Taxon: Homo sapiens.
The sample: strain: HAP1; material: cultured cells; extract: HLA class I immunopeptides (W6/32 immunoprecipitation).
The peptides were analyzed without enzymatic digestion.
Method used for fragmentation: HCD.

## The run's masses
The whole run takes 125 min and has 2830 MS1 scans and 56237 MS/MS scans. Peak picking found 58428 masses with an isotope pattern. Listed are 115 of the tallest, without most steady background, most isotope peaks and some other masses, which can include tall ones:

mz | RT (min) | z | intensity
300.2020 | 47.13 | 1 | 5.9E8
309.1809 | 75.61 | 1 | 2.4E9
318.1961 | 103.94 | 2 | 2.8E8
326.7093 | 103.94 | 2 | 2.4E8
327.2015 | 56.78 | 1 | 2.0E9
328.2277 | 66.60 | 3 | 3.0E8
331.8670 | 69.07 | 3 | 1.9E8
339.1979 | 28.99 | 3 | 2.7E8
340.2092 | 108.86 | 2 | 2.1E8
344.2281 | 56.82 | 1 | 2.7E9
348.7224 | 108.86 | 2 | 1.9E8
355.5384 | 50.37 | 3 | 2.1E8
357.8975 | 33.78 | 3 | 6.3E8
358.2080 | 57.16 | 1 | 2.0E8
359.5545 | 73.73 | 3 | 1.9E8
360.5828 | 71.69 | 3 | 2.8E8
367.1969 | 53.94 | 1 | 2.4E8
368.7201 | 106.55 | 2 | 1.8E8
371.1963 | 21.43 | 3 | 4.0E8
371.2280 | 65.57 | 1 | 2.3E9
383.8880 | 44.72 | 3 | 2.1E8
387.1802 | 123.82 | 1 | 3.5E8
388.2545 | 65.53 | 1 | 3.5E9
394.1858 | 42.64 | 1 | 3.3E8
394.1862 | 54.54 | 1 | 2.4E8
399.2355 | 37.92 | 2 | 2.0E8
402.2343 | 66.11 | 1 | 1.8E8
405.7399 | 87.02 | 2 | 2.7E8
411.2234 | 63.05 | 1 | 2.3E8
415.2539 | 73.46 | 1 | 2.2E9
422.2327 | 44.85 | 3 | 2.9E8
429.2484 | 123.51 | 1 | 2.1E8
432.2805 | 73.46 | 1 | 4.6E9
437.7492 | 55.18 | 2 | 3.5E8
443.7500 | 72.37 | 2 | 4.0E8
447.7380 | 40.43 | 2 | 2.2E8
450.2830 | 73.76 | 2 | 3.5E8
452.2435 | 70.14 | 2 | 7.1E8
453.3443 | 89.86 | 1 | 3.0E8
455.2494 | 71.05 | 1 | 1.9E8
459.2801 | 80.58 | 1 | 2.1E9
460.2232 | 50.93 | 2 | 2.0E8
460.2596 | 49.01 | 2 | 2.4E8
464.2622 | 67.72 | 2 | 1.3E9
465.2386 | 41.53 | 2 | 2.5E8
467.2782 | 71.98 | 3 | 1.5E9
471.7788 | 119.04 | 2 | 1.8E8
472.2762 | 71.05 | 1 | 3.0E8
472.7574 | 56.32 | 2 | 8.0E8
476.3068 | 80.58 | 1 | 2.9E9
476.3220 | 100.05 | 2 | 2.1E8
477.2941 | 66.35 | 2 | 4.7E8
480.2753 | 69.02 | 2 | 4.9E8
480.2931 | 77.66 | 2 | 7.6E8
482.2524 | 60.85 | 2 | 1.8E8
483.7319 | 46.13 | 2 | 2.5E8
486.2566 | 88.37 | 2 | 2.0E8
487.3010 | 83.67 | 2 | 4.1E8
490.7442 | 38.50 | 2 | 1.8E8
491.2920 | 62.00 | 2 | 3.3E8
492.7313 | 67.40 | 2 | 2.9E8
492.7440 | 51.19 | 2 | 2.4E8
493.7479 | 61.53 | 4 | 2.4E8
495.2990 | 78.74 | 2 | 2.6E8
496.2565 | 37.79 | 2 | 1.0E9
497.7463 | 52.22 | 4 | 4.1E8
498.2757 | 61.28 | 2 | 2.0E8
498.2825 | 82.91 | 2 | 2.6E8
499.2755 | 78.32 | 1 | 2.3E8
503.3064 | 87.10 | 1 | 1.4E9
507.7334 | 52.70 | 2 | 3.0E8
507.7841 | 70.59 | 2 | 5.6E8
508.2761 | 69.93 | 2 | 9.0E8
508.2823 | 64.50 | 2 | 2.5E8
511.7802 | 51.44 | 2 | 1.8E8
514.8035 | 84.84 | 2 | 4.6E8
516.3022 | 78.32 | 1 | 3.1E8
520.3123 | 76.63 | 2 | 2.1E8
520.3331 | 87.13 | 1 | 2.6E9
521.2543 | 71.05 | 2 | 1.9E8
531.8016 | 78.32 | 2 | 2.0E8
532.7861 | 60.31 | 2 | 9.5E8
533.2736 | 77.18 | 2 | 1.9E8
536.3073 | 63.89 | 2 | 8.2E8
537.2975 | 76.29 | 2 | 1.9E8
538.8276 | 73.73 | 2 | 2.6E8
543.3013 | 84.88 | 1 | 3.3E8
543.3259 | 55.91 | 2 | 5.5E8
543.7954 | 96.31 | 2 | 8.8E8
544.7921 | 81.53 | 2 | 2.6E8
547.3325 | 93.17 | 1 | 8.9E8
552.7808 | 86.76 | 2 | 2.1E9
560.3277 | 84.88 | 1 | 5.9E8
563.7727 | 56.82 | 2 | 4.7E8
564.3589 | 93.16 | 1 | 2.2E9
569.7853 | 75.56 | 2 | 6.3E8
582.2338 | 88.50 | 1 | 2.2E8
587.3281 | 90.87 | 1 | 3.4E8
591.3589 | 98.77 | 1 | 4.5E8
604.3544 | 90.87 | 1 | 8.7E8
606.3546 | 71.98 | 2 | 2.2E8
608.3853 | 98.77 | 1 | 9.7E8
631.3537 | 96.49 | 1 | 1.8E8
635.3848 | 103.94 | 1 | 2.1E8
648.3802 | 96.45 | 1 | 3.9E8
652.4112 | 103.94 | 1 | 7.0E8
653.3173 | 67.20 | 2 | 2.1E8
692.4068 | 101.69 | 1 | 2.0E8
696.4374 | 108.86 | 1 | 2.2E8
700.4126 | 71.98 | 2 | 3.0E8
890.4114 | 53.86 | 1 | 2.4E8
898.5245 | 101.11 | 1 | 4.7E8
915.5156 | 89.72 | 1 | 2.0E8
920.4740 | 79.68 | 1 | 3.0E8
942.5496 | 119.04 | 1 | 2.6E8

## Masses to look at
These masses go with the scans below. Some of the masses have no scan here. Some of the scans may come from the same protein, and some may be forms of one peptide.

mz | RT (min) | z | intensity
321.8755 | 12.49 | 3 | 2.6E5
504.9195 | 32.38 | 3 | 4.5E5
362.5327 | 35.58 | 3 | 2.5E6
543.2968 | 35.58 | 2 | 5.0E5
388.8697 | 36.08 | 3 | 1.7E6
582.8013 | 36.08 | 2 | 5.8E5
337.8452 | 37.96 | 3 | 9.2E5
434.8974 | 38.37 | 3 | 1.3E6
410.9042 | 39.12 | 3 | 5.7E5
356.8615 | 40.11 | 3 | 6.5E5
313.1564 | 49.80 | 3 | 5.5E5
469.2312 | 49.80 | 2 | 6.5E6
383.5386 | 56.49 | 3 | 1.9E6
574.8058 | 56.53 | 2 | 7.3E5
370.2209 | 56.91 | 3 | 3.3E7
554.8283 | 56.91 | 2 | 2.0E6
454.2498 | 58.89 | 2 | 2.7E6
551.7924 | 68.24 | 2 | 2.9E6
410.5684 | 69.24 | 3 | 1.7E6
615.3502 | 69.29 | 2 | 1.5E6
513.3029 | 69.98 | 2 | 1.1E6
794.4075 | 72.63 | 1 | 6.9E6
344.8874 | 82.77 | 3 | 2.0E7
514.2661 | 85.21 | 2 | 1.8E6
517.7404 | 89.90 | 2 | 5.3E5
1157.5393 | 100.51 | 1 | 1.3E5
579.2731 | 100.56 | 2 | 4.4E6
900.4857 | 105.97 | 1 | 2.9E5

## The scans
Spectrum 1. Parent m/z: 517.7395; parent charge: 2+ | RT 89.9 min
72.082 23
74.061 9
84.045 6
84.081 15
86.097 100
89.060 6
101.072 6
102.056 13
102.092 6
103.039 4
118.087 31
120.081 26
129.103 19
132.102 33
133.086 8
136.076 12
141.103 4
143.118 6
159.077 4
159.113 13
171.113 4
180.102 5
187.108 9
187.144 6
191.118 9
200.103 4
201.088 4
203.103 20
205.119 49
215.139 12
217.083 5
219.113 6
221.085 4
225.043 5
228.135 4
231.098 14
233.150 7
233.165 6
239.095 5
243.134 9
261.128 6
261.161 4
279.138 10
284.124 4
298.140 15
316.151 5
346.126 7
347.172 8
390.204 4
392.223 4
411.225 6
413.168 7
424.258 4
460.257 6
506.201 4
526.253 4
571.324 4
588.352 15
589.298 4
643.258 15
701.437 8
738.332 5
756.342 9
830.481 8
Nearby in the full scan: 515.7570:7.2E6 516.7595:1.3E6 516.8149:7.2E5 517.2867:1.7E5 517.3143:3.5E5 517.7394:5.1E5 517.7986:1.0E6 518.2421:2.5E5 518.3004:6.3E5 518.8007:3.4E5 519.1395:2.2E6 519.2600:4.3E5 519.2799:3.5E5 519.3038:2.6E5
Putative peptide: TEDPAELM(ox)L, probability 99%
Identified fragments: L/I immonium (86.097), y1 (132.102), a2 (203.103), b6 (643.258), int PAE (298.140), b2 (231.098), E immonium (102.056), y2-CH4SO (215.139), y2 (279.138), a1 (74.061), b7 (756.342), b3 (346.126), int EDPA (413.168), int PAEL (411.225), E-H2O immonium (84.045), y2-H2O (261.128), b7-H2O (738.332), y3 (392.223), int DPA (284.124)

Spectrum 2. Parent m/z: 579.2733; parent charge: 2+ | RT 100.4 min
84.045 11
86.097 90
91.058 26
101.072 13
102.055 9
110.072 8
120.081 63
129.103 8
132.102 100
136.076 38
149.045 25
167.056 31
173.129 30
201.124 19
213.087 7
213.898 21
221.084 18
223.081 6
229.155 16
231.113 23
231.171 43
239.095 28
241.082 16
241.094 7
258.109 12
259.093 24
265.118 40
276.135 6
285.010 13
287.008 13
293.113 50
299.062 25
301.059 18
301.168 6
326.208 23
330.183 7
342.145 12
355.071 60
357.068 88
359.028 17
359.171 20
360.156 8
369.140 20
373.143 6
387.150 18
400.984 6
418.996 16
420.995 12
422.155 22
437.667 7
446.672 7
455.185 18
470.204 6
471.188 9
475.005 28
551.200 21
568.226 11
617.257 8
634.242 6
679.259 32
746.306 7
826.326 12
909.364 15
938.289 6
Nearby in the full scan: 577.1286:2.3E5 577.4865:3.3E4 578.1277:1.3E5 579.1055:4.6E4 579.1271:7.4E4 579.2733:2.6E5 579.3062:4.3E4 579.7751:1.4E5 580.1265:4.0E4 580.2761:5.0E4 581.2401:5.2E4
Putative peptide: YEEEQFTVL, probability 99%
Identified fragments: y1 (132.102), L/I immonium (86.097), F immonium (120.081), b2 (293.113), y2 (231.171), a2 (265.118), Y immonium (136.076), b5 (679.259), b3 (422.155), b4 (551.200), int EEQ-H2O (369.140), int EEQ (387.150), b7-H2O (909.364), Q immonium (101.072), b6 (826.326), E-H2O immonium (84.045), E immonium (102.055)

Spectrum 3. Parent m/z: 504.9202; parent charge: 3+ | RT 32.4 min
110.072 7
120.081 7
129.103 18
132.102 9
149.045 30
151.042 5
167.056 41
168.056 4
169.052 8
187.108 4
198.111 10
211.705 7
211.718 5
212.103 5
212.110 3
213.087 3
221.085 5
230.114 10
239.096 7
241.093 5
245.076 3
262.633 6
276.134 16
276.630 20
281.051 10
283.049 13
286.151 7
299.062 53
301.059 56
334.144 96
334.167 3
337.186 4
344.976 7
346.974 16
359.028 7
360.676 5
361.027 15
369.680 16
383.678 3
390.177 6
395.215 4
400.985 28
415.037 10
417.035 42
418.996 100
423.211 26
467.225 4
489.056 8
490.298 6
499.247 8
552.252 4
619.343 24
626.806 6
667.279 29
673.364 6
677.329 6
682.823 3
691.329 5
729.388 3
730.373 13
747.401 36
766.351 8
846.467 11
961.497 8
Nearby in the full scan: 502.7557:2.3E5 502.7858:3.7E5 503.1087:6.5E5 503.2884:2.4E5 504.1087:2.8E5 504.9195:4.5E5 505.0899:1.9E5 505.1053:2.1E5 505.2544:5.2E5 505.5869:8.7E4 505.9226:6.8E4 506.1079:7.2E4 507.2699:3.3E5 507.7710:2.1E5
Putative peptide: REHEDVQERTTL, probability 99%
Identified fragments: b5++ (334.144), y6 (747.401), b5 (667.279), b3 (423.211), y5 (619.343), b4++ (276.630), y6-NH3 (730.373), y7 (846.467), y1 (132.102), precursor-NH3+++ (499.247), y8 (961.497), b6 (766.351), b2 (286.151), H immonium (110.072), y4 (490.298), b11++ (691.329), a3 (395.215), b4 (552.252), y6-H2O (729.388), b6++ (383.678), b3++ (212.110)

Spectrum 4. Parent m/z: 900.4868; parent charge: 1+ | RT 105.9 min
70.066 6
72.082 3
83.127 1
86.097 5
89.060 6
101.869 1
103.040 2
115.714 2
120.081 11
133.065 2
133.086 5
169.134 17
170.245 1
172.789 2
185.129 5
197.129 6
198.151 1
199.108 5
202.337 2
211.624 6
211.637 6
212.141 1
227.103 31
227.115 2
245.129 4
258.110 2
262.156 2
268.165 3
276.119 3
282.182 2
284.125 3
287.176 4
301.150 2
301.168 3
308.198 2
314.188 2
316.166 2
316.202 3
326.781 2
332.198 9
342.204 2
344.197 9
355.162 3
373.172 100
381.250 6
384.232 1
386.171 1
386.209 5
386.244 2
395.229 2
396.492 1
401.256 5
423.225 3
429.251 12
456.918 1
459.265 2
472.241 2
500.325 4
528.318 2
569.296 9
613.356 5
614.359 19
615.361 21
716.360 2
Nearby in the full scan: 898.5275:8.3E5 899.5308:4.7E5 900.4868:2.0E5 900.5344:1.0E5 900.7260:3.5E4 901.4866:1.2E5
Putative peptide: ALFPVPEGA, probability 99%
Identified fragments: y4 (373.172), int PE (227.103), int PV-CO (169.134), b4 (429.251), F immonium (120.081), b3 (332.198), int FPV (344.197), y6 (569.296), P immonium (70.066), int PV (197.129), b2 (185.129), int PE-CO (199.108), a4 (401.256), L/I immonium (86.097), a5 (500.325), int FP (245.129), int PEG (284.125), int PVPE (423.225), V immonium (72.082), y4-H2O (355.162), y3 (276.119), y7 (716.360), b5 (528.318), y5 (472.241), y3-H2O (258.110)

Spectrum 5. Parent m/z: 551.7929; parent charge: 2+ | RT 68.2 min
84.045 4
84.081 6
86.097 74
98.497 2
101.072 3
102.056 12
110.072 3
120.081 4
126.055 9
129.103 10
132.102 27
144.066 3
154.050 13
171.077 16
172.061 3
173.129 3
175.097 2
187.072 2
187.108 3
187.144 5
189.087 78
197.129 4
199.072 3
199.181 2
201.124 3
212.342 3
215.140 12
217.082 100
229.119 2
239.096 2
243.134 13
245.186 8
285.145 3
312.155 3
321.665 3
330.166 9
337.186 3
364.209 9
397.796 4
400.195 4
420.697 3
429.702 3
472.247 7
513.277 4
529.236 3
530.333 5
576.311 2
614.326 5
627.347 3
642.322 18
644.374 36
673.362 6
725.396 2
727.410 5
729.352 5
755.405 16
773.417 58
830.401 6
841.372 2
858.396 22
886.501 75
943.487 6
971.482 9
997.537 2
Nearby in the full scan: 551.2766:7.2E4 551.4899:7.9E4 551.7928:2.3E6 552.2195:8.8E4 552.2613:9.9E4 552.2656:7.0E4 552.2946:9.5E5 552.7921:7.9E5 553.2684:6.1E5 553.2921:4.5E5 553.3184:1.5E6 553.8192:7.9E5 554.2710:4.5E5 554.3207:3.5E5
Putative peptide: SELENRELL, probability 99%
Identified fragments: b2 (217.082), a2 (189.087), y7 (886.501), L/I immonium (86.097), y6 (773.417), y5 (644.374), y1 (132.102), b7 (858.396), y6-H2O (755.405), int EL (243.134), E immonium (102.056), int EL-CO (215.140), b3 (330.166), b8 (971.482), y2 (245.186), a7 (830.401), a8 (943.487), y4 (530.333), b6 (729.352), int LENR (513.277), E-H2O immonium (84.045), int ENR (400.195), int ENRE (529.236), b2-H2O (199.072), b3-H2O (312.155), y5-NH3 (627.347), b7-H2O++ (420.697), b7++ (429.702), b7-NH3 (841.372), y8-H2O (997.537)

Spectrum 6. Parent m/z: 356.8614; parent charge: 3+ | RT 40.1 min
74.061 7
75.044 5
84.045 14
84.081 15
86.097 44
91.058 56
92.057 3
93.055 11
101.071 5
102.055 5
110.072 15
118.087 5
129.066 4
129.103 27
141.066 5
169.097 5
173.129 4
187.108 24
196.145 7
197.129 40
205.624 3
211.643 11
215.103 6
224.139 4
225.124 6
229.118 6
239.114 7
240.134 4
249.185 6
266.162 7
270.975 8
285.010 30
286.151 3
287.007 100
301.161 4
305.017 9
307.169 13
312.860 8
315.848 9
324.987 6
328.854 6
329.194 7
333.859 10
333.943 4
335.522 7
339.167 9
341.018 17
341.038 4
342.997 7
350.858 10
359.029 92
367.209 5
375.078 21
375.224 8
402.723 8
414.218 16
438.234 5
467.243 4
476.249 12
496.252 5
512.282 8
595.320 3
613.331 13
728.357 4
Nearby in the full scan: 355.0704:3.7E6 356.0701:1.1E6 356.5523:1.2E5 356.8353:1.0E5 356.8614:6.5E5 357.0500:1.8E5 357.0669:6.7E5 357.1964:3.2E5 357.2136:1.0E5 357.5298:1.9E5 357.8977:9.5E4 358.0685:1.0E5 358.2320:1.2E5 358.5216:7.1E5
Putative peptide: QLDVTHKEV, probability 99%
Identified fragments: L/I immonium (86.097), y7++ (414.218), H immonium (110.072), K-NH3 immonium (84.081), E-H2O immonium (84.045), y5 (613.331), y5++ (307.169), b8++ (476.249), precursor-H2O+++ (350.858), b3-H2O (339.167), b7-H2O++ (402.723), y4 (512.282), y3 (375.224), T immonium (74.061), b2-NH3 (225.124), y2-H2O (229.118), int THK (367.209), int THKE (496.252), b4-H2O (438.234), a1 (101.071), E immonium (102.055), y1 (118.087), b2-H2O (224.139), b8-H2O++ (467.243), y5-H2O (595.320)

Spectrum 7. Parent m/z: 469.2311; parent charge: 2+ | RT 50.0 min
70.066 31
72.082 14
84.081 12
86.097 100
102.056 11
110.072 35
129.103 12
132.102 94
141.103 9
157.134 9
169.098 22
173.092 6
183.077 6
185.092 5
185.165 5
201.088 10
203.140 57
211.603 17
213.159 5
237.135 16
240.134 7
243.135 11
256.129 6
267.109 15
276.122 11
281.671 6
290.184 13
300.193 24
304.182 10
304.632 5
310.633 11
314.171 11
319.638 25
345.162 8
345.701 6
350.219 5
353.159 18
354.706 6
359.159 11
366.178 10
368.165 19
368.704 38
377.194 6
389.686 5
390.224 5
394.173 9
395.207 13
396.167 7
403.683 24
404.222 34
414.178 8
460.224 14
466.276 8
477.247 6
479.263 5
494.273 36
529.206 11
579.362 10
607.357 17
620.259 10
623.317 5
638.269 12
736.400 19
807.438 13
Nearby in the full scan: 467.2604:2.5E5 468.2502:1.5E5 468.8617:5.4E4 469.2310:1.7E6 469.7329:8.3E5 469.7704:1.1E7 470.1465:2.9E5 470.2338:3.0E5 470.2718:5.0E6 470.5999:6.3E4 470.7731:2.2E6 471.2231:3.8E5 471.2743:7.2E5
Putative peptide: HEFHSPAL, probability 99%
Identified fragments: L/I immonium (86.097), y1 (132.102), y2 (203.140), H immonium (110.072), P immonium (70.066), b5++ (319.638), b7++ (403.683), y3 (300.193), int PA (169.098), b6++ (368.165), b2 (267.109), precursor-H2O++ (460.224), b5 (638.269), E immonium (102.056), b6-H2O++ (359.159), b5-H2O++ (310.633), b4++ (276.122), b5-H2O (620.259), int PA-CO (141.103), b3 (414.178), b3-H2O (396.167), int SPA (256.129), int SP (185.092)

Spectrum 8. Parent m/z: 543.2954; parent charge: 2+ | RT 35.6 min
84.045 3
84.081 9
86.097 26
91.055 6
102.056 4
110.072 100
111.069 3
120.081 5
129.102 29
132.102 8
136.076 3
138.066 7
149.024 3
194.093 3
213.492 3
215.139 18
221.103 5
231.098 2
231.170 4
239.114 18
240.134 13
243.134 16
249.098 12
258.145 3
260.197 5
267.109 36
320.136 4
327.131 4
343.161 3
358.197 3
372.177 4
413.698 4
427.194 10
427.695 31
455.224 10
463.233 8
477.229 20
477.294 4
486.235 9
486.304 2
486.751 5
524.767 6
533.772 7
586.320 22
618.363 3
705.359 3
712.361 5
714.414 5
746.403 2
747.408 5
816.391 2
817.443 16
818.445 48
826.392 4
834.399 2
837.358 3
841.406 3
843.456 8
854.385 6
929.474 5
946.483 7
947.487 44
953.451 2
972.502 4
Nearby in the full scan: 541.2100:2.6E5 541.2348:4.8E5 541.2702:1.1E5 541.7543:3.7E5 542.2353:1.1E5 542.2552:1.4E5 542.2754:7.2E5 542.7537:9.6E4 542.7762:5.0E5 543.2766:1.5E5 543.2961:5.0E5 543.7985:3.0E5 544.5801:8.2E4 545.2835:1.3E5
Putative peptide: LEEKPGGDKL, probability 99%
Identified fragments: L/I immonium (86.097), y6 (586.320), a2 (215.139), b2 (243.134), K-NH3 immonium (84.081), y8 (843.456), y1 (132.102), y9++ (486.751), y2 (260.197), y7 (714.414), y9 (972.502), E immonium (102.056), b3 (372.177), b8 (826.392), b8++ (413.698), E-H2O immonium (84.045), y3-NH3 (358.197)

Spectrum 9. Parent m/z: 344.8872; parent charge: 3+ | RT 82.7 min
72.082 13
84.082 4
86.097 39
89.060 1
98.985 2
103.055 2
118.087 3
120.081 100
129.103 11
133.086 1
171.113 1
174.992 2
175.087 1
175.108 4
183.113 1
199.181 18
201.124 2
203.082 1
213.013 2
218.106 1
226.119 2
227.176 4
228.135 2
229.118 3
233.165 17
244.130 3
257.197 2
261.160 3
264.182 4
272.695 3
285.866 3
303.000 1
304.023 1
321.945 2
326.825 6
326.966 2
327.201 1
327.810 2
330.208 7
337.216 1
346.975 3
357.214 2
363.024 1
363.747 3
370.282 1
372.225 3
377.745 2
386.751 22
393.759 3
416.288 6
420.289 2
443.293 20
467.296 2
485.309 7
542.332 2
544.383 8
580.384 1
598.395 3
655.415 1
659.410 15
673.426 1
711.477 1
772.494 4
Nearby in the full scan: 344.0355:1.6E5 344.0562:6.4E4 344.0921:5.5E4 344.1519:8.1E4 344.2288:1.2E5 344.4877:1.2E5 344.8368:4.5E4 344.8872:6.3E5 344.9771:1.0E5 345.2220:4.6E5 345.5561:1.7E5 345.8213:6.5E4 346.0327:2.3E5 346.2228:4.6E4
Putative peptide: FLLDKKIGV, probability 99%
Identified fragments: F immonium (120.081), L/I immonium (86.097), y7++ (386.751), y8++ (443.293), int LL-CO (199.181), a2 (233.165), y6 (659.410), V immonium (72.082), y5 (544.383), int LDKK (485.309), y6++ (330.208), y4 (416.288), y2 (175.108), int LL (227.176), K-NH3 immonium (84.082), y7 (772.494), y5-NH3++ (264.182), int DK (244.130), int DKK (372.225), y1 (118.087), b2 (261.160), int LD (229.118), y5++ (272.695), y7-H2O++ (377.745), int LD-CO (201.124), int KK (257.197), int LDK (357.214), int KKI (370.282), int IG (171.113)

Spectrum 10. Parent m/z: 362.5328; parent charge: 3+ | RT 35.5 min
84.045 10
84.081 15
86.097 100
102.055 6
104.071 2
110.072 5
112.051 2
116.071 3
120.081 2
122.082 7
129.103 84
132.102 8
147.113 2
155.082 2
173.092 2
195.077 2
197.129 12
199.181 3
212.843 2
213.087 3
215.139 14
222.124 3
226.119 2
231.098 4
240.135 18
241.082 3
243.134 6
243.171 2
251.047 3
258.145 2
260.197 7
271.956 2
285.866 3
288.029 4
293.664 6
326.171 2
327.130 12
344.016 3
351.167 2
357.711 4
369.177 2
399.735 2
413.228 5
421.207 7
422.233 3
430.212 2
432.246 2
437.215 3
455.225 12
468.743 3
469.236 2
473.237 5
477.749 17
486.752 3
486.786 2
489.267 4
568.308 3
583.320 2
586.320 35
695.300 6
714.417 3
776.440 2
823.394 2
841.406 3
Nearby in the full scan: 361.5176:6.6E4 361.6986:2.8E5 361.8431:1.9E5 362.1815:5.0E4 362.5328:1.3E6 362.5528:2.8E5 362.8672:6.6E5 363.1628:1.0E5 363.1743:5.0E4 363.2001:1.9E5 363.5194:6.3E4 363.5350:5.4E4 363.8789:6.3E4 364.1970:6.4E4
The same neutral mass as scan 8, at another charge and at about the same time. Recurring here: that scan's b2, y1, y2, y6, y7 and y9++.
Putative peptide: LEEKPGGDKL, probability 99%
Identified fragments: L/I immonium (86.097), y6 (586.320), int EK-H2O (240.135), b9++ (477.749), K-NH3 immonium (84.081), a2 (215.139), int PGGD (327.130), int PGGDK (455.225), E-H2O immonium (84.045), y1 (132.102), y2 (260.197), E immonium (102.055), b2 (243.134), y6++ (293.664), y8-H2O++ (413.228), y5 (489.267), y7++ (357.711), y6-H2O (568.308), y8++ (422.233), y7 (714.417), b9-H2O++ (468.743), y9++ (486.752), b9-NH3++ (469.236), int EK (258.145), y2-NH3 (243.171), int PG (155.082), y4 (432.246)

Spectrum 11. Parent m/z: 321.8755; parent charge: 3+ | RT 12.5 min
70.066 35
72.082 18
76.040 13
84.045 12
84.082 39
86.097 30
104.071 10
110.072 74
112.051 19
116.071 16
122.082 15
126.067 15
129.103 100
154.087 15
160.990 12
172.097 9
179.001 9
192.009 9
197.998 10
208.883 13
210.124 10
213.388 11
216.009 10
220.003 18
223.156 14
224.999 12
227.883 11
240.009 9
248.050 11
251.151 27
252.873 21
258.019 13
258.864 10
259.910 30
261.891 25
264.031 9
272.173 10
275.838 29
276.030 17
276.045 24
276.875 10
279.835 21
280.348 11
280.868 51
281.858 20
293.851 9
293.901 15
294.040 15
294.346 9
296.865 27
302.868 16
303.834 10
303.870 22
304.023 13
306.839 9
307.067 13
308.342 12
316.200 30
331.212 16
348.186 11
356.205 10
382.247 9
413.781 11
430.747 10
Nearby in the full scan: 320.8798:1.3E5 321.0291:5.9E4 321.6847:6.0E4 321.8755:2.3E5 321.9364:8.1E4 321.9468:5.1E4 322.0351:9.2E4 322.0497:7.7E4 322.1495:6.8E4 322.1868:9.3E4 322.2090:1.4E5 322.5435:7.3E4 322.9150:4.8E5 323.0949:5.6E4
Putative peptide: HLKGPKVKG, probability 85%
Identified fragments: H immonium (110.072), K-NH3 immonium (84.082), P immonium (70.066), precursor-NH3+++ (316.200), L/I immonium (86.097), b2 (251.151), V immonium (72.082), b6++ (331.212), a2 (223.156), y1 (76.040), y8++ (413.781), b4-NH3++ (210.124), int GPKV (382.247)

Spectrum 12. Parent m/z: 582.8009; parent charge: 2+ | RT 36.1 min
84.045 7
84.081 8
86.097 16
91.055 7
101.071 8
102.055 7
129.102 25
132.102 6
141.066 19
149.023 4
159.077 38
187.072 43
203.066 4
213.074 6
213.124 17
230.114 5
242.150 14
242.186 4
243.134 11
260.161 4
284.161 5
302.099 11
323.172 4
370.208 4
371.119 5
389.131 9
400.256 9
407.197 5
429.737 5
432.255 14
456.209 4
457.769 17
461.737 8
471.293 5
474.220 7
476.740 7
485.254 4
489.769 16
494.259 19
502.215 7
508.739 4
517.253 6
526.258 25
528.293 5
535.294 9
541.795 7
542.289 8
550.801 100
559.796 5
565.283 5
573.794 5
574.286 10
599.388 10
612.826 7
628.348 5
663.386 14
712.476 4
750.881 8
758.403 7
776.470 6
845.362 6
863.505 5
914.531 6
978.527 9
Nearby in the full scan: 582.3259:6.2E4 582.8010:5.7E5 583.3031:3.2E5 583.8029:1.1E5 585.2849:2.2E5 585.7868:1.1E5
Putative peptide: GEDSLKKM(ox)QL, probability 99%
Identified fragments: precursor-CH4SO++ (550.801), b2 (187.072), a2 (159.077), y8-CH4SO++ (457.769), L/I immonium (86.097), y8++ (489.769), y2-H2O (242.150), y5 (663.386), y7++ (432.255), y2-NH3 (243.134), b3 (302.099), precursor-NH3++ (574.286), y5-CH4SO (599.388), y8 (978.527), y7-CH4SO++ (400.256), b4 (389.131), y4 (535.294), K-NH3 immonium (84.081), Q immonium (101.071), a5 (474.220), b5 (502.215), E immonium (102.055), b7 (758.403), E-H2O immonium (84.045), b9++ (517.253), y1 (132.102), y8-CH4SO (914.531), y6 (776.470), y7 (863.505), precursor-H2O++ (573.794), y4-CH4SO (471.293), b4-H2O (371.119), y3 (407.197), y2 (260.161), b9-NH3++ (508.739), y6-CH4SO (712.476)

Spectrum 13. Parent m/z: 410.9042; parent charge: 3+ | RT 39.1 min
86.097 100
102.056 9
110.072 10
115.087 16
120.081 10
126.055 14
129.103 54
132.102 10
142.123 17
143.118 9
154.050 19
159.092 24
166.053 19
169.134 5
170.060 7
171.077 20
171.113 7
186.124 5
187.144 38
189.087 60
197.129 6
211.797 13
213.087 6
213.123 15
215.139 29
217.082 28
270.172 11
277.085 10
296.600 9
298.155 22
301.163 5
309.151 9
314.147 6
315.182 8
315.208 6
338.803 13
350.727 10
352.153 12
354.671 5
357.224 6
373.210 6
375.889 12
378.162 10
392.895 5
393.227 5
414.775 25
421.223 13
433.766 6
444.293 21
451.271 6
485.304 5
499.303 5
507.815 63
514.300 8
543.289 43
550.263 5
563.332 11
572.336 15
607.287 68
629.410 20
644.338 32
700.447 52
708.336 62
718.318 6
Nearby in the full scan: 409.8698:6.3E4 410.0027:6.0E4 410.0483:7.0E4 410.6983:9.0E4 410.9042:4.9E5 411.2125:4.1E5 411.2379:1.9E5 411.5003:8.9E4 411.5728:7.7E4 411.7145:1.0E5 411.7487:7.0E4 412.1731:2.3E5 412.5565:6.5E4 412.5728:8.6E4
Putative peptide: SEWKAGKGRVL, probability 99%
Identified fragments: L/I immonium (86.097), y9++ (507.815), a2 (189.087), y7 (700.447), b2 (217.082), y8++ (414.775), W immonium (159.092), y4 (444.293), y6 (629.410), y10++ (572.336), y10-H2O++ (563.332), y7++ (350.727), y1 (132.102), E immonium (102.056), y6++ (315.208), y9-NH3++ (499.303)

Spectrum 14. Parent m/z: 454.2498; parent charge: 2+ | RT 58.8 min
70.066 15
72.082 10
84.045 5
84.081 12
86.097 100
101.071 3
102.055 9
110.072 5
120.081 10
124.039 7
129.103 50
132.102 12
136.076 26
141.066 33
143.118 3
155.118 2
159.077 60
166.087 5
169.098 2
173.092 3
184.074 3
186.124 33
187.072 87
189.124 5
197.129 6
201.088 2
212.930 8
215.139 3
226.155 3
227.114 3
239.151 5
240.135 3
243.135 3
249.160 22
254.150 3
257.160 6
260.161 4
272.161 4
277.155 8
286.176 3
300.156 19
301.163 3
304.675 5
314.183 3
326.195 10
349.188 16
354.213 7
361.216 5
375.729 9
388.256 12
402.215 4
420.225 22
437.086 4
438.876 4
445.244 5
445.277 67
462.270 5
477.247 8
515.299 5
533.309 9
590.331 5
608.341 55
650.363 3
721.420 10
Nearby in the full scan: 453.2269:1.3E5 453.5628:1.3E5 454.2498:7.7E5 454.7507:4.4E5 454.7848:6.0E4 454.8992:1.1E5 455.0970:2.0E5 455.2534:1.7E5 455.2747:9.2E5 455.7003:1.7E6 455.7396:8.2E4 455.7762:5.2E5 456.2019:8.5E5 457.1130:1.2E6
Putative peptide: GELYGKAGL, probability 99%
Identified fragments: L/I immonium (86.097), b2 (187.072), y5 (445.277), a2 (159.077), y6 (608.341), int GK (186.124), Y immonium (136.076), int LY-CO (249.160), int YGKA (420.225), b3 (300.156), int YGK (349.188), K-NH3 immonium (84.081), y4 (388.256), y1 (132.102), y7 (721.420), E immonium (102.055), int LY (277.155), int GKA (257.160), y6++ (304.675), int LYGK (462.270), E-H2O immonium (84.045), y2 (189.124), precursor-H2O++ (445.244), y7++ (361.216), a3 (272.161), y3 (260.161), int GKAG (314.183), int EL-CO (215.139), int EL (243.135)

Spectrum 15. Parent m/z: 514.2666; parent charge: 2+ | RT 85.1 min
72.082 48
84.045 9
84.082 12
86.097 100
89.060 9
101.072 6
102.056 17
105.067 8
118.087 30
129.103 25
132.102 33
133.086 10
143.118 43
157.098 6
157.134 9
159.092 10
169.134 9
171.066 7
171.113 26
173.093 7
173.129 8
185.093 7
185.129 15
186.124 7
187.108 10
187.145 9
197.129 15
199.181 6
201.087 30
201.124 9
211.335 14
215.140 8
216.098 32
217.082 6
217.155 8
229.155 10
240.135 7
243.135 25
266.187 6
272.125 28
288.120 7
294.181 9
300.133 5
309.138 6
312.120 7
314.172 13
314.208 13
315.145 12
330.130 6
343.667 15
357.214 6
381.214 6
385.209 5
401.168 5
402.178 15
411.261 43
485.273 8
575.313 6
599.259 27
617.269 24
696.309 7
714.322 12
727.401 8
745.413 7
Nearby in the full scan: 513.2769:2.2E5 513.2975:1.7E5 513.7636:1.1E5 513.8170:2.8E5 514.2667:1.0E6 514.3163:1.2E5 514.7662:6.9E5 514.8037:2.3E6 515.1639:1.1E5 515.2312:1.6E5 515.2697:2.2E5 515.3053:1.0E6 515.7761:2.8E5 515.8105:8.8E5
Putative peptide: SQWQSPPVV, probability 99%
Identified fragments: V immonium (72.082), y4 (411.261), b2 (216.098), y1 (118.087), b5-H2O (599.259), b5 (617.269), b3 (402.178), y3 (314.208), b6 (714.322), W immonium (159.092), int PPV (294.181), Q-NH3 immonium (84.045), y2 (217.155), b6-H2O (696.309), Q immonium (101.072), int SPPV (381.214)

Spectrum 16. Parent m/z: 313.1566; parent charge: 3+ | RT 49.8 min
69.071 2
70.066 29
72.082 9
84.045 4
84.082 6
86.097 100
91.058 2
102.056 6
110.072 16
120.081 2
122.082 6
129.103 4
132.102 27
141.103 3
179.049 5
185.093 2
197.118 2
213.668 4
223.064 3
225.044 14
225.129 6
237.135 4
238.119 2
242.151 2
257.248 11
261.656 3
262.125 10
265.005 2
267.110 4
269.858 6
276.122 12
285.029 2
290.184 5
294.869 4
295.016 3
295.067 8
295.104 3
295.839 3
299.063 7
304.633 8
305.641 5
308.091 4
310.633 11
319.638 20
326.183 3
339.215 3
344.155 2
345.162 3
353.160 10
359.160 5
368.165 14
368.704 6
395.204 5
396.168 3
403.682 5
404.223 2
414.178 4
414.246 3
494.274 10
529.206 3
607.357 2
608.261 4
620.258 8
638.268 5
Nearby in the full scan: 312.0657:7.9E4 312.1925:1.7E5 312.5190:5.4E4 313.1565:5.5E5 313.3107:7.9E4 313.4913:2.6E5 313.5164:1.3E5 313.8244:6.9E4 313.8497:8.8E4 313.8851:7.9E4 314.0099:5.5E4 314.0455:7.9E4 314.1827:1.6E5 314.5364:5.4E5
The same neutral mass as scan 7, in a different charge state and at about the same time. Recurring here: scan 7's b2, b3, b4++, b5, b5++, b6++, b7++ and y1.
Putative peptide: HEFHSPAL, probability 99%
Identified fragments: L/I immonium (86.097), P immonium (70.066), y1 (132.102), b5++ (319.638), H immonium (110.072), b6++ (368.165), b4++ (276.122), b5-H2O++ (310.633), b5-H2O (620.258), E immonium (102.056), b5 (638.268), b7++ (403.682), b6-H2O++ (359.160), b3 (414.178), b2 (267.110), E-H2O immonium (84.045), b3-H2O (396.168), F immonium (120.081), int SP (185.093)

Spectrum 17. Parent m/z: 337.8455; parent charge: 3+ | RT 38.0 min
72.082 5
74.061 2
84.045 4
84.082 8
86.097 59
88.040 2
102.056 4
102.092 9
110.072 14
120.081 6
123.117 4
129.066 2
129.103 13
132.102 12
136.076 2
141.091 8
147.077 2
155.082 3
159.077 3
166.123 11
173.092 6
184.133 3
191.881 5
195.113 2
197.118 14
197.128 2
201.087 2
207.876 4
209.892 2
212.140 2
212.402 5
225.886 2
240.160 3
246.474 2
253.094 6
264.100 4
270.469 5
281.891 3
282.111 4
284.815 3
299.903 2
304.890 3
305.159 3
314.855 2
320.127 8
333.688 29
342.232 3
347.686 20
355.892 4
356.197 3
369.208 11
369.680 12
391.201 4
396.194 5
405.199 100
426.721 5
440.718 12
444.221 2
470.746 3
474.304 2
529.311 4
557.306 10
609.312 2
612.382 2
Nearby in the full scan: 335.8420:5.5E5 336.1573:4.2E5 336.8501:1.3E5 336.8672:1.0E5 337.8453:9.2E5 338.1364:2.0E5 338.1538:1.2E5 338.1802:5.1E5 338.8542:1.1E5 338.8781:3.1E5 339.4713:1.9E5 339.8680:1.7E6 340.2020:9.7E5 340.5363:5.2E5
Putative peptide: AERSLHDAL, probability 50%; or AERSIHDAL, probability 50%
The I/L forms fit the peaks equally well.
Identified fragments, taking the likeliest candidate: b7++ (405.199), L/I immonium (86.097), b6++ (347.686), H immonium (110.072), b8++ (440.718), y1 (132.102), b5 (557.306), int HD (253.094), a2 (173.092), b7-H2O++ (396.194), E-H2O immonium (84.045), E immonium (102.056), a5 (529.311), y8++ (470.746), D immonium (88.040), b4 (444.221), b2 (201.087)

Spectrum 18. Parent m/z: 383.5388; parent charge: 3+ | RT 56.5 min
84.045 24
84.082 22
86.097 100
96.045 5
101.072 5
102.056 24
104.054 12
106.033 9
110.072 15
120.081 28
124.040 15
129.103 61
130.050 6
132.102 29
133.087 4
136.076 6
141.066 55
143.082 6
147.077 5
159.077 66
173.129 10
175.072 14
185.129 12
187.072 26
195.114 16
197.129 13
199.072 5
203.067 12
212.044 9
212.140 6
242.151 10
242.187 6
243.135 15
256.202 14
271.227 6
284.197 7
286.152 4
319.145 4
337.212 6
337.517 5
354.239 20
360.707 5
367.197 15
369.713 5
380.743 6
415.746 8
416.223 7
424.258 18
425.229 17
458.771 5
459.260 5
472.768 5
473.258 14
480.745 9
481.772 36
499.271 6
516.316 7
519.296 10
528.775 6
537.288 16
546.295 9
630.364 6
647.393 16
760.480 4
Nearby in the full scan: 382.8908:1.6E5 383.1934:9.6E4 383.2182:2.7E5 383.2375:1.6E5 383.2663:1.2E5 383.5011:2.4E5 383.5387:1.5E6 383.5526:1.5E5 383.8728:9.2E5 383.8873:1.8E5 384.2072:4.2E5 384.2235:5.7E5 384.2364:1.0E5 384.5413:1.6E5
Against scan 12, this peptide measures about 15.99 Da lighter. Shared peaks include that scan's b2 and y1. Shifted by that mass, divided by the ion's charge: that scan's y4 to 519.296, y5 to 647.393, y6 to 760.480, y7++ to 424.258, y8++ to 481.772.
Putative peptide: GEDSLKKMQL, probability 99%
Identified fragments: L/I immonium (86.097), a2 (159.077), y8++ (481.772), y1 (132.102), b2 (187.072), E-H2O immonium (84.045), E immonium (102.056), K-NH3 immonium (84.082), y7++ (424.258), y5 (647.393), y9-H2O++ (537.288), y2-NH3 (243.135), y8-NH3++ (473.258), int DS-CO (175.072), M immonium (104.054), int DS (203.067), y4 (519.296), y2-H2O (242.151), y9++ (546.295), y7-NH3++ (415.746), y6++ (380.743), int LK (242.187), y5-NH3 (630.364), Q immonium (101.072), y8-H2O++ (472.768), y6 (760.480)

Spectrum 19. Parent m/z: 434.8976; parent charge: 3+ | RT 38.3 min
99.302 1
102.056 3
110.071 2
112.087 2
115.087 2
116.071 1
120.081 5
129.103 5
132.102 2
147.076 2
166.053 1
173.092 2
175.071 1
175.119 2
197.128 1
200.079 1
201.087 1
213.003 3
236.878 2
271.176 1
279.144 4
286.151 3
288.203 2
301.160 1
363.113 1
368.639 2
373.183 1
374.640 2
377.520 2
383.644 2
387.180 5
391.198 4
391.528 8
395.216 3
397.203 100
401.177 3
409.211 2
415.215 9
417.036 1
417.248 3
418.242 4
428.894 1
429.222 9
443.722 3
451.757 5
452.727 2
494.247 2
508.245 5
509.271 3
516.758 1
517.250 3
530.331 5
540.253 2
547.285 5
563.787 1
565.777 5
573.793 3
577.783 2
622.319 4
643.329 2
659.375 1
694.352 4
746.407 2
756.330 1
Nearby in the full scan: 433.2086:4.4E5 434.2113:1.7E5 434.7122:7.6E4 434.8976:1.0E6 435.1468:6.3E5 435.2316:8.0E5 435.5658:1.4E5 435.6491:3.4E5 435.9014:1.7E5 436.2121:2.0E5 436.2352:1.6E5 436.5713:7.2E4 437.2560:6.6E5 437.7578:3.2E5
Putative peptide: REDRSEIERL, probability 99%
Identified fragments: precursor-NH3+++ (429.222), b8++ (508.245), b6++ (387.180), y4 (530.331), y7++ (451.757), b4++ (279.144), y9++ (573.793), y3 (417.248), E immonium (102.056), b2 (286.151), y8++ (509.271), b3 (401.177), b7++ (443.722), y1 (132.102), y2 (288.203), b9-NH3++ (577.783), y6 (746.407), b4-NH3 (540.253), R-NH3 immonium (112.087), precursor-H2O+++ (428.894), a3 (373.183), y5 (659.375), y2-NH3 (271.176), b6-NH3 (756.330)

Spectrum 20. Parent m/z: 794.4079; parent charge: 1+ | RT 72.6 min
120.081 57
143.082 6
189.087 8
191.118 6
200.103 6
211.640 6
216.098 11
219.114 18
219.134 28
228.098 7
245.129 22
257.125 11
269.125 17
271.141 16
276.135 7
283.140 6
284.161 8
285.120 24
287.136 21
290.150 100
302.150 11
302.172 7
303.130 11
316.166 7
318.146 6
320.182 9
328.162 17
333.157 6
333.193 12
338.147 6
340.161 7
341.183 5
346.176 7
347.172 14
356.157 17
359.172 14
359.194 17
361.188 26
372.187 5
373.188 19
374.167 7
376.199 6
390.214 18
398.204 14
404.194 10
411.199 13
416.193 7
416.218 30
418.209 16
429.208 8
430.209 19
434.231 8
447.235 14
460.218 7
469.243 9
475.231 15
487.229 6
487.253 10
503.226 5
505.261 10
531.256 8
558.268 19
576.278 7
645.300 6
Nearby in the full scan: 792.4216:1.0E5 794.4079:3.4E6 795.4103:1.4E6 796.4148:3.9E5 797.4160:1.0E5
Putative peptide: AAFAGGTSL, probability 99%
Identified fragments: b3 (290.150), F immonium (120.081), y5-H2O (416.218), y2 (219.134), b4 (361.188), int AGGT (287.136), b7-H2O (558.268), a5 (390.214), int AF (219.114), y4-H2O (359.194), b5 (418.209), b6 (475.231), a6 (447.235), int AFAG (347.172), a4 (333.193), int GGT (216.098), int GGTS (303.130), y6 (505.261), y6-H2O (487.253), y3 (320.182), int TS (189.087), y3-H2O (302.172), b7 (576.278), int FAG (276.135), int AF-CO (191.118), int FAGG (333.157), b8-H2O (645.300), b2 (143.082)

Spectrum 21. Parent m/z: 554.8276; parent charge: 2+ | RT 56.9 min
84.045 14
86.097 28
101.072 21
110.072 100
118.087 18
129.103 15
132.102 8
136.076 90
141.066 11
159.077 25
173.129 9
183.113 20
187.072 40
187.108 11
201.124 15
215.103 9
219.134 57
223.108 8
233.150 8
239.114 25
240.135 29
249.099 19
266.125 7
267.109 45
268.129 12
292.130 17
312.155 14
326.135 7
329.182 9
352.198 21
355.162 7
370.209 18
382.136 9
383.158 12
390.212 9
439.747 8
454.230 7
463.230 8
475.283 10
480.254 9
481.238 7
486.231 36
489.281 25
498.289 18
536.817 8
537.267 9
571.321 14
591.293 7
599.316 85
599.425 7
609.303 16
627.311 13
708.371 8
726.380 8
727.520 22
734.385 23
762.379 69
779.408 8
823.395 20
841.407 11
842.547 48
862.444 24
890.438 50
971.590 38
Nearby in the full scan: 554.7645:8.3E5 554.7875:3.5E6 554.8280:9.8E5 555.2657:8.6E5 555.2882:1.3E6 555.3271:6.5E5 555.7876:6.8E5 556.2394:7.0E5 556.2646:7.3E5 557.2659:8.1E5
Putative peptide: HEDKIRVVL, probability 99%
Identified fragments: H immonium (110.072), y7 (842.547), b2 (267.109), y8 (971.590), L/I immonium (86.097), a2 (239.114), b8++ (489.281), y6 (727.520), b2-H2O (249.099), E-H2O immonium (84.045), b3 (382.136), b6++ (390.212), y1 (132.102), b7++ (439.747), y5 (599.425)

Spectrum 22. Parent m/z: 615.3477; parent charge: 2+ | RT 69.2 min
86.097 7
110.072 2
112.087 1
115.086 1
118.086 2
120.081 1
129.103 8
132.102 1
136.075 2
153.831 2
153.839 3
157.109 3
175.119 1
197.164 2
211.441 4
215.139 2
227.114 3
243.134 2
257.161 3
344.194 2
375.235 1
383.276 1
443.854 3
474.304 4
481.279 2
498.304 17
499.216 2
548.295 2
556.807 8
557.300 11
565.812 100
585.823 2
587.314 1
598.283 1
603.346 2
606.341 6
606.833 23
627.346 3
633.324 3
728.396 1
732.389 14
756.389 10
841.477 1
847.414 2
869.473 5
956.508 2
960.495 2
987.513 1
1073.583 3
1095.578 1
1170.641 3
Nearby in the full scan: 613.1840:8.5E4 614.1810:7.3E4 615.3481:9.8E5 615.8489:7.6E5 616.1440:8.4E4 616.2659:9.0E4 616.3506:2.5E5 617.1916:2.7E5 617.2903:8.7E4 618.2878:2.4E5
Putative peptide: RLLDEEISRV, probability 99%
Identified fragments: precursor-NH3++ (606.833), b4 (498.304), y6 (732.389), b6 (756.389), b9++ (556.807), L/I immonium (86.097), precursor-H2O++ (606.341), b7 (869.473), y4 (474.304), y9 (1073.583), b5 (627.346), y2-NH3 (257.161), int EI (243.134), y5 (603.346), int EI-CO (215.139), b4-NH3 (481.279), y8 (960.495), y3-NH3 (344.194), b8 (956.508), b9-NH3++ (548.295), y1 (118.086), y7 (847.414), R-NH3 immonium (112.087), b3 (383.276), a7 (841.477), b9-NH3 (1095.578), a6 (728.396)

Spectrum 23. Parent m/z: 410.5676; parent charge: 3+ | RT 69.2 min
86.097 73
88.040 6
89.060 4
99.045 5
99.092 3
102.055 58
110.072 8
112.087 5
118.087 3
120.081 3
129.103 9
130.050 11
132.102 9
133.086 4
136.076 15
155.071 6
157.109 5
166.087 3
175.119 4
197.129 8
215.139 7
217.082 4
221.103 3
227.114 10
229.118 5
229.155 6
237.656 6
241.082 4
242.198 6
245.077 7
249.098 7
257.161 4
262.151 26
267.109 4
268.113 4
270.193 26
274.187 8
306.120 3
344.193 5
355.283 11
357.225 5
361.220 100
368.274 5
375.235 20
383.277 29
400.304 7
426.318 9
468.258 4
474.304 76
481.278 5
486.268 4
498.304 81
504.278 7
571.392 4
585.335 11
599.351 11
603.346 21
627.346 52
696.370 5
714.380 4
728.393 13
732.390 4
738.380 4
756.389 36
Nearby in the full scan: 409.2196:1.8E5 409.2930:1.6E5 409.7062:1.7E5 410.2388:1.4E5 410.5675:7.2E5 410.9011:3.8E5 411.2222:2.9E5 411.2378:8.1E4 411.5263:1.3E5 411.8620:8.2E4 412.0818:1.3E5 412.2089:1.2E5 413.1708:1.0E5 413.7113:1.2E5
Same neutral mass as scan 22, in a different charge state and at about the same time. The peaks in common include scan 22's b3, b4, b5, b6, y1, y4, y5 and y6.
Putative peptide: RLLDEEISRV, probability 99%
Identified fragments: y3 (361.220), b4 (498.304), y4 (474.304), L/I immonium (86.097), E immonium (102.055), b5 (627.346), b6 (756.389), b3 (383.277), b2 (270.193), y5 (603.346), a6 (728.393), y5-H2O (585.335), a3 (355.283), a5 (599.351), y2 (274.187), int DE (245.077), y4++ (237.656), D immonium (88.040), a2 (242.198), b4-NH3 (481.278), R-NH3 immonium (112.087), y3-NH3 (344.193), int ISR (357.225), int LD (229.118), y2-NH3 (257.161), b6-H2O (738.380), int EISR (486.268), int DE-CO (217.082), y6-H2O (714.380), y6 (732.390), y1 (118.087)

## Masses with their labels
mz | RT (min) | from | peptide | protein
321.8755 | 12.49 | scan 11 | HLKGPKVKG | AHNAK
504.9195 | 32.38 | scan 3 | REHEDVQERTTL | MCC
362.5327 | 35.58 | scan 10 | LEEKPGGDKL | DTL
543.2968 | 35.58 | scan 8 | LEEKPGGDKL | DTL
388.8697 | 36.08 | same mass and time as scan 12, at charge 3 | GEDSLKKM(ox)QL | QKI
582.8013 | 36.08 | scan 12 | GEDSLKKM(ox)QL | QKI
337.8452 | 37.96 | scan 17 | AERSLHDAL (I or L uncertain) | CCT2 (or a close relative)
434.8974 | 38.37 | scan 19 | REDRSEIERL | CEP63
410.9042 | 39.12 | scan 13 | SEWKAGKGRVL | CKAP2
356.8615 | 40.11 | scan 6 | QLDVTHKEV | CEP63
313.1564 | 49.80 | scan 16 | HEFHSPAL | EHD1 (or a close relative)
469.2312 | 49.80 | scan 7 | HEFHSPAL | EHD1 (or a close relative)
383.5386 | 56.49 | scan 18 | GEDSLKKMQL | QKI
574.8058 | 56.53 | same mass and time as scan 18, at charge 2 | GEDSLKKMQL | QKI
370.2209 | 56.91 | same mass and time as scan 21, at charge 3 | HEDKIRVVL | EHD1 (or a close relative)
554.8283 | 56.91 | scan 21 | HEDKIRVVL | EHD1 (or a close relative)
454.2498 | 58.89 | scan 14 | GELYGKAGL | PHKA2
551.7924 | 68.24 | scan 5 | SELENRELL | LZTFL1
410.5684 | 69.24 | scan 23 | RLLDEEISRV | QKI
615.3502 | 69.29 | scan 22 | RLLDEEISRV | QKI
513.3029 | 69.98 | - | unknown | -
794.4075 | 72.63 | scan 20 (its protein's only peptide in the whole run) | AAFAGGTSL | MRPL1 (rests on one peptide)
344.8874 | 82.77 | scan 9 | FLLDKKIGV | CCT2
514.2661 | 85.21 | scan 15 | SQWQSPPVV | ORC3
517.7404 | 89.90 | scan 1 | TEDPAELM(ox)L | LAS1L
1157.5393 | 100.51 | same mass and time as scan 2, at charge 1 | YEEEQFTVL | LAS1L
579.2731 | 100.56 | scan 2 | YEEEQFTVL | LAS1L
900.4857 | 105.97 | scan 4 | ALFPVPEGA | MORF4L1

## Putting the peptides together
- Scans 1 and 2: 2 peptides of Ribosomal biogenesis protein LAS1L (LAS1L, Q9Y4W2). These scans cover residues 276-284 and 659-667 of its 734 residues.
- Scans 6 and 19: 2 peptides of Centrosomal protein of 63 kDa (CEP63, Q96MT8). These scans cover residues 67-75 and 133-142 of its 703 residues.
- Scans 7, 16 and 21: 2 peptides of EH domain-containing protein 1 (EHD1, Q9H4M9). These scans cover residues 43-50 and 210-218 of its 534 residues. Each could also come from a close relative.
- Scans 9 and 17: 2 peptides of T-complex protein 1 subunit beta (CCT2, P78371). These scans cover residues 218-226 and 386-394 of its 535 residues. 1 of the peptides could also come from a close relative.
- Scans 12, 18, 22 and 23: 2 peptides of KH domain-containing RNA-binding protein QKI (QKI, Q96PU8). These scans cover residues 43-52 and 185-194 of its 341 residues.